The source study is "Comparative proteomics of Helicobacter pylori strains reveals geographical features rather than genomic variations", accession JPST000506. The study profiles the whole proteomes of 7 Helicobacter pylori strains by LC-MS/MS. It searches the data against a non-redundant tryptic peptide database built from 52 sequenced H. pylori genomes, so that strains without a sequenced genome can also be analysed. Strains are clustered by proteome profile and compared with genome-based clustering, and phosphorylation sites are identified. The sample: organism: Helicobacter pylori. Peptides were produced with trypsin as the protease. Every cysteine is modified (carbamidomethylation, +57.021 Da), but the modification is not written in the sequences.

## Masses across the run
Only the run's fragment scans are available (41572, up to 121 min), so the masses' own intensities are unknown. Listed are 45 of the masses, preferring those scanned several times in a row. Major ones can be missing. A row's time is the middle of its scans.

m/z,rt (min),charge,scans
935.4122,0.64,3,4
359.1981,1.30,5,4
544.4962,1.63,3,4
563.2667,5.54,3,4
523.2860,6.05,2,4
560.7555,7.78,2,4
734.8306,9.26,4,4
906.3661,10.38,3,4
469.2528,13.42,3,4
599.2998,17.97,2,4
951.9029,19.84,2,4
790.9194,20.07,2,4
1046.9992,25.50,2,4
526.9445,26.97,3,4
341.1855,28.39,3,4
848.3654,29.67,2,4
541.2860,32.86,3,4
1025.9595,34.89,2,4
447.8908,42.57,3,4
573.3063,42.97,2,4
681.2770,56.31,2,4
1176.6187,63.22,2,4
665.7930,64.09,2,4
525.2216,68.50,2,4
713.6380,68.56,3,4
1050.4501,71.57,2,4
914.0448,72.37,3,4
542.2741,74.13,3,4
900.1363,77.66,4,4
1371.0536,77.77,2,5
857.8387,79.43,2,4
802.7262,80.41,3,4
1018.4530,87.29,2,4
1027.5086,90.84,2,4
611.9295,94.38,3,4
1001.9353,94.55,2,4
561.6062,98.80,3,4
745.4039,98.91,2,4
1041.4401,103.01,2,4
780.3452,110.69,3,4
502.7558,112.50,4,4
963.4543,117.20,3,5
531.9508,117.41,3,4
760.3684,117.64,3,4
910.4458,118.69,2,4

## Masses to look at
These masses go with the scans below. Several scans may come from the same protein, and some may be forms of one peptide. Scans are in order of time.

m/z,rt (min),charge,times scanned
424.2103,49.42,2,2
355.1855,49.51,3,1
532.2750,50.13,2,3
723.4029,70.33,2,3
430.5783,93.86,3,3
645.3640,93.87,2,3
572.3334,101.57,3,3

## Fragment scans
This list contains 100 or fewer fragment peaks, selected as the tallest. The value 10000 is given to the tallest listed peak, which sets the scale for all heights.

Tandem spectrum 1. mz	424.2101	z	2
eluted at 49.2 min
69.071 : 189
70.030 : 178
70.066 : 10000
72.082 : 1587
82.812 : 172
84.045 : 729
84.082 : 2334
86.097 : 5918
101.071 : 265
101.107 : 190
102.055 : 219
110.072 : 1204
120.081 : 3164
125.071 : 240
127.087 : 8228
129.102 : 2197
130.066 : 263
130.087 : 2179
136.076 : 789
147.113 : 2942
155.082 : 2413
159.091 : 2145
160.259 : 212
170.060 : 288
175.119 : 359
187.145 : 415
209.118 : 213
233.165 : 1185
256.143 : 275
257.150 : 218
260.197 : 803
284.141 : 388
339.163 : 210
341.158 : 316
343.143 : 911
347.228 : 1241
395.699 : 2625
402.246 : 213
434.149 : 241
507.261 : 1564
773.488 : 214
Interpreted peaks: 70.066: immonium P, 84.082: immonium K-NH3, 86.097: immonium L/I, 101.107: immonium K, 127.087: a2, 129.102: y1-H2O, 130.087: y1-NH3, 147.113: y1, 155.082: b2, 159.091: immonium W, 256.143: internal-PW-CO, 260.197: y2, 284.141: internal-PW, 341.158: b3, 347.228: y3, 395.699: y6(2+), 434.149: internal-WCS, 507.261: y4
Top hit: GPWCSLK (prob. 99%)
Source protein: Isocitrate dehydrogenase [NADP] (icd, P56063)

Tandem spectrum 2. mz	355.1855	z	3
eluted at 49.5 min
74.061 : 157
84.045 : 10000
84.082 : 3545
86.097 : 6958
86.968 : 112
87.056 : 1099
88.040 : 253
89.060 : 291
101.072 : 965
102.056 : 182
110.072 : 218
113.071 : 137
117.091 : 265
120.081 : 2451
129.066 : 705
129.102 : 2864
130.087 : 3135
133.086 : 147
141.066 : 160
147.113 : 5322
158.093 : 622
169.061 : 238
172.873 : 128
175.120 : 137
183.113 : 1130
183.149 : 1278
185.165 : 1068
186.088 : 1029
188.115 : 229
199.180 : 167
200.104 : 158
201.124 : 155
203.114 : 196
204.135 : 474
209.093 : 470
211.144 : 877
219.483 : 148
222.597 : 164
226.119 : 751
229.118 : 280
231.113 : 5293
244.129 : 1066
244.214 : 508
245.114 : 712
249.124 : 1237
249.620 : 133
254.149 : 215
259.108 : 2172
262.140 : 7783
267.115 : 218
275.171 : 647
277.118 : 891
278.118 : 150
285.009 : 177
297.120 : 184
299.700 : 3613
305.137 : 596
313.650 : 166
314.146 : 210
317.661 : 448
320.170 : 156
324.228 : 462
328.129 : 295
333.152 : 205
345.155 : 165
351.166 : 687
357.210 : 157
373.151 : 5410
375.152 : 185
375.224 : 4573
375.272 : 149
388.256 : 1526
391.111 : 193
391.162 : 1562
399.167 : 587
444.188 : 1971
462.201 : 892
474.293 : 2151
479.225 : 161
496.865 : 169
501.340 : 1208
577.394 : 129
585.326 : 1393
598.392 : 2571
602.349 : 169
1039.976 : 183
Interpreted peaks: 74.061: y1(2+), 84.045: immonium E-H2O, 84.082: immonium K-NH3, 86.097: immonium L/I, 87.056: immonium N, 88.040: immonium D, 101.072: immonium Q, 102.056: a1, 120.081: immonium F, 129.102: y1-H2O, 130.087: y1-NH3, 147.113: y1, 158.093: internal-NA-CO, 186.088: internal-NA, 188.115: y3(2+), 200.104: internal-AQ, 201.124: internal-ID-CO, 229.118: internal-ID, 244.129: y2-H2O, 245.114: y2-NH3, 249.124: a2, 259.108: b2-H2O, 262.140: y2, 277.118: b2, 314.146: internal-NAQ, 357.210: y3-H2O, 373.151: b3-H2O, 375.224: y3, 391.162: b3, 444.188: b4-H2O, 462.201: b4, 474.293: y4, 585.326: y5-NH3, 602.349: y5
Top hit: EFNAQVIDK (prob. 99%)
Source protein: Isocitrate dehydrogenase [NADP] (icd, P56063)

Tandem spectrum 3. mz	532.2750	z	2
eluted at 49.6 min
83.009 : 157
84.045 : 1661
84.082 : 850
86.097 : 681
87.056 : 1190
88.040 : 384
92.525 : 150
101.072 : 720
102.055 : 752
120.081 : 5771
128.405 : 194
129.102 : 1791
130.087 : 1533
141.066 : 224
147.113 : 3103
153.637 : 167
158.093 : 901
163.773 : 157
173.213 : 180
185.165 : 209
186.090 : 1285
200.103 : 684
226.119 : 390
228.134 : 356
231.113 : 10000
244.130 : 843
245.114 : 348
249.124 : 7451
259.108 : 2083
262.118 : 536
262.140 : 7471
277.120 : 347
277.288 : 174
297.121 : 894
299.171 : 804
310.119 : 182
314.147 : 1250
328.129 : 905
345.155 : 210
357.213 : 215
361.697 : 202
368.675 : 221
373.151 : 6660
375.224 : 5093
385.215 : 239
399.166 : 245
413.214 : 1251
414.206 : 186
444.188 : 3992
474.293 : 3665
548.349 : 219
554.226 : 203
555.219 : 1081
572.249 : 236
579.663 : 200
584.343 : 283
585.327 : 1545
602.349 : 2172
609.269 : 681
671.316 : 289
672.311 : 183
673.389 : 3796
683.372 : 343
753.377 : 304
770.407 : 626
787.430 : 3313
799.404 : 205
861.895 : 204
The same neutral mass as scan 2, at another charge and at about the same time. Shared peaks include that scan's b2, y1, y2, y3, y4 and y5.
Interpreted peaks: 84.045: immonium E-H2O, 84.082: immonium K-NH3, 86.097: immonium L/I, 87.056: immonium N, 88.040: immonium D, 101.072: immonium Q, 102.055: a1, 120.081: immonium F, 129.102: y1-H2O, 130.087: y1-NH3, 147.113: y1, 200.103: internal-AQ, 228.134: internal-QV, 244.130: y2-H2O, 245.114: y2-NH3, 249.124: a2, 259.108: b2-H2O, 262.118: internal-FN, 262.140: y2, 277.120: b2, 299.171: internal-AQV, 314.147: internal-NAQ, 357.213: y3-H2O, 373.151: b3-H2O, 375.224: y3, 385.215: y7-H2O(2+), 413.214: internal-NAQV, 444.188: b4-H2O, 474.293: y4, 572.249: b5-H2O, 584.343: y5-H2O, 585.327: y5-NH3, 602.349: y5, 671.316: b6-H2O, 673.389: y6, 770.407: y7-NH3, 787.430: y7
Top hit: EFNAQVIDK (prob. 99%)
Source protein: Isocitrate dehydrogenase [NADP] (icd, P56063)

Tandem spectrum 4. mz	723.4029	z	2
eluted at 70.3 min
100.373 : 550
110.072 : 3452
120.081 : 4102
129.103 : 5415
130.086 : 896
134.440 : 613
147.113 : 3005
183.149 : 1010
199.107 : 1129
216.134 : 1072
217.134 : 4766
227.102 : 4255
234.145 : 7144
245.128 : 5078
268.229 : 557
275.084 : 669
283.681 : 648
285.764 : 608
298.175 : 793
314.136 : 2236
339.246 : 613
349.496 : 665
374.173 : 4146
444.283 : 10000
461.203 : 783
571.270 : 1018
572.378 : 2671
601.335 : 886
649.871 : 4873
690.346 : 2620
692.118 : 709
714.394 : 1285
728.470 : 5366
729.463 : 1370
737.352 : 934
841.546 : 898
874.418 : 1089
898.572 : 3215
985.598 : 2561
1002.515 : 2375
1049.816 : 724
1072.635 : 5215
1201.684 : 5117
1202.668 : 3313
Interpreted peaks: 120.081: immonium F, 129.103: y1-H2O, 130.086: y1-NH3, 147.113: y1, 199.107: internal-PE-CO, 216.134: y2-H2O, 217.134: a2, 227.102: internal-PE, 234.145: y2, 245.128: b2, 298.175: internal-PIS, 314.136: internal-PES, 374.173: b3, 444.283: y4, 461.203: b4, 571.270: internal-PESSGI, 572.378: y5, 601.335: y12(2+), 649.871: y13(2+), 714.394: prec-H2O(2+), 728.470: y7, 841.546: y8, 874.418: b9, 898.572: y9, 985.598: y10, 1002.515: b10, 1072.635: y11, 1201.684: y12
Top hit: FPESSGIGVKPISK (prob. 98%)
Source protein: Isocitrate dehydrogenase [NADP] (icd, P56063)

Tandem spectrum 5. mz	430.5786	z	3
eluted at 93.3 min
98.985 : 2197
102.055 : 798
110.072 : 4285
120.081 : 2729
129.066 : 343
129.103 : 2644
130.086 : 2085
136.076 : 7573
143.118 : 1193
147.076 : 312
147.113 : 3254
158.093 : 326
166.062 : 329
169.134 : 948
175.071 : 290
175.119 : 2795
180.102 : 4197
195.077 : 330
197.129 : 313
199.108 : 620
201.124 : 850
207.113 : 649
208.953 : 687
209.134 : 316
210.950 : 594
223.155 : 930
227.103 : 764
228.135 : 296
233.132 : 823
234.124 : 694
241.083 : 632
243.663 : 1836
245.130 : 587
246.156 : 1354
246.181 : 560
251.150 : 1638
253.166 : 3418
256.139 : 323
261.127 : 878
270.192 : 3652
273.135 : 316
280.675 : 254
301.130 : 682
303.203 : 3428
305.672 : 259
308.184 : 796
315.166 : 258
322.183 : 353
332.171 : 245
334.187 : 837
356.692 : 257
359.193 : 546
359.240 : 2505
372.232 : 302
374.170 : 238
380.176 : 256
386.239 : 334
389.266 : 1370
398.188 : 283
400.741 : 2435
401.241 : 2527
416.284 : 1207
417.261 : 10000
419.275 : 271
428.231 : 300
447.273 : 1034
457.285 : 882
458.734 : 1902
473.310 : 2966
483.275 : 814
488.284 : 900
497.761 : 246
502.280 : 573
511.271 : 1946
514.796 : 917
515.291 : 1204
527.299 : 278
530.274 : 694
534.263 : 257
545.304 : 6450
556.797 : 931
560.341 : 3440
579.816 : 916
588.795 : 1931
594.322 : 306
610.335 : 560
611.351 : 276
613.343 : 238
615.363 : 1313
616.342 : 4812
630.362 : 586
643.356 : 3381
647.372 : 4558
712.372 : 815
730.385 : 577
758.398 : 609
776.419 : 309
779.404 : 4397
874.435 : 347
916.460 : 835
Interpreted peaks: 102.055: immonium E, 120.081: immonium F, 129.103: y1-H2O, 130.086: y1-NH3, 147.113: y1, 209.134: b3(2+), 228.135: internal-GIG, 246.181: y2, 253.166: b2-NH3, 270.192: b2, 280.675: y6(2+), 303.203: y3, 315.166: internal-SGIG, 322.183: b5(2+), 356.692: b6-H2O(2+), 374.170: internal-FPE, 389.266: a3, 416.284: y4, 417.261: b3, 428.231: y9-H2O(2+), 473.310: y5, 530.274: internal-RFPE, 560.341: y6, 579.816: y11-H2O(2+), 615.363: a5, 643.356: b5, 647.372: y7, 712.372: b6-H2O, 730.385: b6, 758.398: y8-H2O, 776.419: y8, 874.435: b8
Top hit: IRFPESSGIGVK (prob. 95%)
Source protein: Isocitrate dehydrogenase [NADP] (icd, P56063)

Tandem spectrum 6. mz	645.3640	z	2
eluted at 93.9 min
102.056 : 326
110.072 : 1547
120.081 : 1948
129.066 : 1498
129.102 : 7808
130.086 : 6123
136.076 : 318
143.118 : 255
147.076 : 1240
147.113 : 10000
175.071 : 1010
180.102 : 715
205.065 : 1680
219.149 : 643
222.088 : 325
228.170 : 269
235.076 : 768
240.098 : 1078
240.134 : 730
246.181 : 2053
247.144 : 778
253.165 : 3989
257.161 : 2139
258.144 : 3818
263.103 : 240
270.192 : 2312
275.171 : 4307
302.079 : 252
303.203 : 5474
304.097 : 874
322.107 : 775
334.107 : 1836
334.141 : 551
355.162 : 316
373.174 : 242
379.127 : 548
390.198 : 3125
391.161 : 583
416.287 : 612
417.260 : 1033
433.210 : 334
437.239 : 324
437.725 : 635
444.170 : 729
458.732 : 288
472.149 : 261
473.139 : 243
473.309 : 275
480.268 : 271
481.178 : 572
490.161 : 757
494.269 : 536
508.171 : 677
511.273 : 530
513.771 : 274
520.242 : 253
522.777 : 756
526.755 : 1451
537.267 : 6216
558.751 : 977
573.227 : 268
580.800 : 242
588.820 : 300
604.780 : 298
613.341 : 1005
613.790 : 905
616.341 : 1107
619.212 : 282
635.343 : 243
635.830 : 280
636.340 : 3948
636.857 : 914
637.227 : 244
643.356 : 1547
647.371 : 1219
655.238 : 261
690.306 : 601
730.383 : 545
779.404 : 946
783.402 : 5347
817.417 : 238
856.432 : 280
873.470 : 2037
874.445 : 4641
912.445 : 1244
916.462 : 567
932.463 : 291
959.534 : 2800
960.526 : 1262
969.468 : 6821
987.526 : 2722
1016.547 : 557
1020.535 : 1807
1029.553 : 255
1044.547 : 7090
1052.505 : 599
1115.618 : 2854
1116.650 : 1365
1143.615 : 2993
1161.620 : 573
The same neutral mass as scan 5, at another charge. Recurring here: that scan's b6, b8, y1, y2, y3, y4, y5 and y7.
Interpreted peaks: 102.056: immonium E, 120.081: immonium F, 129.102: y1-H2O, 130.086: y1-NH3, 147.076: internal-SS-CO, 147.113: y1, 175.071: internal-SS, 228.170: y2-H2O, 240.134: internal-SGI-H2O, 246.181: y2, 253.165: b2-NH3, 258.144: internal-SGI, 270.192: b2, 303.203: y3, 416.287: y4, 417.260: b3, 437.239: y9(2+), 437.725: b8(2+), 473.309: y5, 494.269: b9(2+), 513.771: b10-H2O(2+), 522.777: b10(2+), 588.820: y11(2+), 643.356: b5, 647.371: y7, 730.383: b6, 817.417: b7, 856.432: b8-H2O, 873.470: y9, 874.445: b8, 959.534: a9, 987.526: b9, 1016.547: a10, 1020.535: y10, 1044.547: b10, 1115.618: a11, 1143.615: b11
Top hit: IRFPESSGIGVK (prob. 99%)
Source protein: Isocitrate dehydrogenase [NADP] (icd, P56063)

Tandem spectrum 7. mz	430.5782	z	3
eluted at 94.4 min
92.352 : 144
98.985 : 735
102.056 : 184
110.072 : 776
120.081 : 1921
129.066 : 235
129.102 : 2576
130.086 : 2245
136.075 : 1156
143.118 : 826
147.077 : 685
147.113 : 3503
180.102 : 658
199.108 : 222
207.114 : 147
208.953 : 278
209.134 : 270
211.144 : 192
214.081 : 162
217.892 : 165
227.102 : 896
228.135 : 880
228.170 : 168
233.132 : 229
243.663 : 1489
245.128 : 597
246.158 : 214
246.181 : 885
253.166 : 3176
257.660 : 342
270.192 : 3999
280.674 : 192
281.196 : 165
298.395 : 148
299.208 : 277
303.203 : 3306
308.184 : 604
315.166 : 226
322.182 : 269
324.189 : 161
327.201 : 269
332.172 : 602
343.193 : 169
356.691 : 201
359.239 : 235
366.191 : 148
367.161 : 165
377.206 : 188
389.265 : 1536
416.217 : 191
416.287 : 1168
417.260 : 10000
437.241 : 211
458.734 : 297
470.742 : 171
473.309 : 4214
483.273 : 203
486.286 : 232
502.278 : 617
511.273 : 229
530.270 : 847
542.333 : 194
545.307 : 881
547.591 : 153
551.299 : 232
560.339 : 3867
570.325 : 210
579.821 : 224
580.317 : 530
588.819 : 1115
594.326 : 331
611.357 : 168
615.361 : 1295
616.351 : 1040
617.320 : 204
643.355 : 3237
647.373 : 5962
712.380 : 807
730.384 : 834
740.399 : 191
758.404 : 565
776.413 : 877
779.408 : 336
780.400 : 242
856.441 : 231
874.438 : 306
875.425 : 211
The same neutral mass as scan 6, in a different charge state. Recurring here: that scan's y1, y2, y3, y4, y5, y7, y9(2+) and y11(2+).
Interpreted peaks: 102.056: immonium E, 120.081: immonium F, 129.102: y1-H2O, 130.086: y1-NH3, 147.113: y1, 199.108: internal-PE-CO, 209.134: b3(2+), 227.102: internal-PE, 228.135: internal-GIG, 228.170: y2-H2O, 245.128: internal-FP, 246.181: y2, 253.166: b2-NH3, 257.660: b4(2+), 270.192: b2, 280.674: y6(2+), 303.203: y3, 315.166: internal-SGIG, 322.182: b5(2+), 324.189: y7(2+), 327.201: internal-GIGV, 356.691: b6-H2O(2+), 389.265: a3, 416.287: y4, 417.260: b3, 437.241: y9(2+), 473.309: y5, 530.270: internal-RFPE, 542.333: y6-H2O, 560.339: y6, 579.821: y11-H2O(2+), 588.819: y11(2+), 615.361: a5, 643.355: b5, 647.373: y7, 712.380: b6-H2O, 730.384: b6, 758.404: y8-H2O, 776.413: y8, 874.438: b8
Top hit: IRFPESSGIGVK (prob. 95%)
Source protein: Isocitrate dehydrogenase [NADP] (icd, P56063)

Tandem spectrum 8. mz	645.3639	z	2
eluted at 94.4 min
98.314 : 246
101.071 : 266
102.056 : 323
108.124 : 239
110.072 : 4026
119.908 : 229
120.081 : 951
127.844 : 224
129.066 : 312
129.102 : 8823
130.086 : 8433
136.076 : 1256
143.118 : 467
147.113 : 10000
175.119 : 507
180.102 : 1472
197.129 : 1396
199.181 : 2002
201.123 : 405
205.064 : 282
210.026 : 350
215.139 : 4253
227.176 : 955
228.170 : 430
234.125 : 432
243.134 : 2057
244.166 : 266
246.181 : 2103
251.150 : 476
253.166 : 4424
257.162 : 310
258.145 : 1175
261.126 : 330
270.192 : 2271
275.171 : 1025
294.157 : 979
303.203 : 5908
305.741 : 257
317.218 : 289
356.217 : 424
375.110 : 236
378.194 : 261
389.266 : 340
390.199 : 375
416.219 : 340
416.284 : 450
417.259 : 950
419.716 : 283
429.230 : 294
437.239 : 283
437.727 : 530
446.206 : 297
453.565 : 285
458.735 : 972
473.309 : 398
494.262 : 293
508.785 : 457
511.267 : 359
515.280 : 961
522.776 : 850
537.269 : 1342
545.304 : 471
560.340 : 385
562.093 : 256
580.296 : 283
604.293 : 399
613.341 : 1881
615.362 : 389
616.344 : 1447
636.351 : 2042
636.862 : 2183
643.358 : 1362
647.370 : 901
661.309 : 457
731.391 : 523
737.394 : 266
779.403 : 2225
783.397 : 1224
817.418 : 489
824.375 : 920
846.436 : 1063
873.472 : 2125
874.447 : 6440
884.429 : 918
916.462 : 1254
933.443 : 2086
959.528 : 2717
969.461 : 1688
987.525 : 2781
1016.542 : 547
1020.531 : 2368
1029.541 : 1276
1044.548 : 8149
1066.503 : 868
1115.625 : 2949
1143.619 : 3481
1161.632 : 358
Same precursor as scan 6. The peaks in common include that scan's y2, y3, y4, y5, y7, y9, y9(2+) and y10.
Interpreted peaks: 102.056: immonium E, 120.081: immonium F, 129.102: y1-H2O, 130.086: y1-NH3, 147.113: y1, 228.170: y2-H2O, 246.181: y2, 253.166: b2-NH3, 258.145: internal-SGI, 270.192: b2, 303.203: y3, 389.266: a3, 416.284: y4, 417.259: b3, 437.239: y9(2+), 437.727: b8(2+), 473.309: y5, 494.262: b9(2+), 522.776: b10(2+), 560.340: y6, 615.362: a5, 636.351: prec-H2O(2+), 636.862: prec-NH3(2+), 643.358: b5, 647.370: y7, 817.418: b7, 873.472: y9, 874.447: b8, 959.528: a9, 987.525: b9, 1020.531: y10, 1044.548: b10, 1115.625: a11, 1143.619: b11
Top hit: IRFPESSGIGVK (prob. 99%)
Source protein: Isocitrate dehydrogenase [NADP] (icd, P56063)

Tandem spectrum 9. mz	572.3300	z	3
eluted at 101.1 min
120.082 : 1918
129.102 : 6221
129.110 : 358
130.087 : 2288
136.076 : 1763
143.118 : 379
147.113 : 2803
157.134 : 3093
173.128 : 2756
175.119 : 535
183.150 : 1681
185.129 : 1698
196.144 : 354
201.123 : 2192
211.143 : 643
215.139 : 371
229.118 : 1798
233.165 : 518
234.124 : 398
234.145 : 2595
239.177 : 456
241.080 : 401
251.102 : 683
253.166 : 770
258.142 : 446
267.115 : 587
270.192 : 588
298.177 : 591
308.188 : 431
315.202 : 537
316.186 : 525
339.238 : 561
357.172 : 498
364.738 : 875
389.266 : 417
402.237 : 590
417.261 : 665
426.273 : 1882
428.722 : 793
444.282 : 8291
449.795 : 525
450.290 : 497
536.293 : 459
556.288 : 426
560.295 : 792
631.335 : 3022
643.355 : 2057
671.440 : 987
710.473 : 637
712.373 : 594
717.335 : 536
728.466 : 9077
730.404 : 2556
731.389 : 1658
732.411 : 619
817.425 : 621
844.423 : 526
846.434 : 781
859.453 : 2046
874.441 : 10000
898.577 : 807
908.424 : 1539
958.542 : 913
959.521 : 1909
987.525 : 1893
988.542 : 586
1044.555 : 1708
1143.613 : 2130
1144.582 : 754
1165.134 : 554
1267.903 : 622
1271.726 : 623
Compared with scan 4, the neutral mass is about 269.18 Da heavier. The peaks in common include that scan's y1, y2, y4, y7 and y9. Moved by the same mass: scan 4's b3 to 643.355 (b5 here), b9 to 1143.613 (b11 here).
Interpreted peaks: 120.082: immonium F, 129.102: y1-H2O, 130.087: y1-NH3, 147.113: y1, 173.128: internal-IS-CO, 183.150: internal-PI-CO, 201.123: internal-IS, 211.143: internal-PI, 234.145: y2, 253.166: b2-NH3, 270.192: b2, 298.177: internal-PIS, 339.238: internal-KPI, 364.738: y7(2+), 389.266: a3, 417.261: b3, 426.273: y4-H2O, 428.722: b8-H2O(2+), 444.282: y4, 449.795: y9(2+), 643.355: b5, 671.440: y6, 712.373: b6-H2O, 728.466: y7, 732.411: b14-H2O(2+), 817.425: b7, 874.441: b8, 898.577: y9, 987.525: b9, 1044.555: b10, 1143.613: b11, 1271.726: b12
Top hit: IRFPESSGIGVKPISK (prob. 90%)
Source protein: Isocitrate dehydrogenase [NADP] (icd, P56063)

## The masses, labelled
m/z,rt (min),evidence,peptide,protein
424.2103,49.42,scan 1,GPWCSLK,icd
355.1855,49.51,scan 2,EFNAQVIDK,icd
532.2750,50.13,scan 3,EFNAQVIDK,icd
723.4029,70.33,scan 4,FPESSGIGVKPISK,icd
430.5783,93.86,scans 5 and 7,IRFPESSGIGVK,icd
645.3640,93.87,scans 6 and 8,IRFPESSGIGVK,icd
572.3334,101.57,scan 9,IRFPESSGIGVKPISK,icd

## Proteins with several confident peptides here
- Scans 1, 2, 3, 4, 5, 6, 7, 8 and 9: 5 peptides of Isocitrate dehydrogenase [NADP] (icd, P56063). These scans cover residues 197-212 and 261-276 of its 425 residues.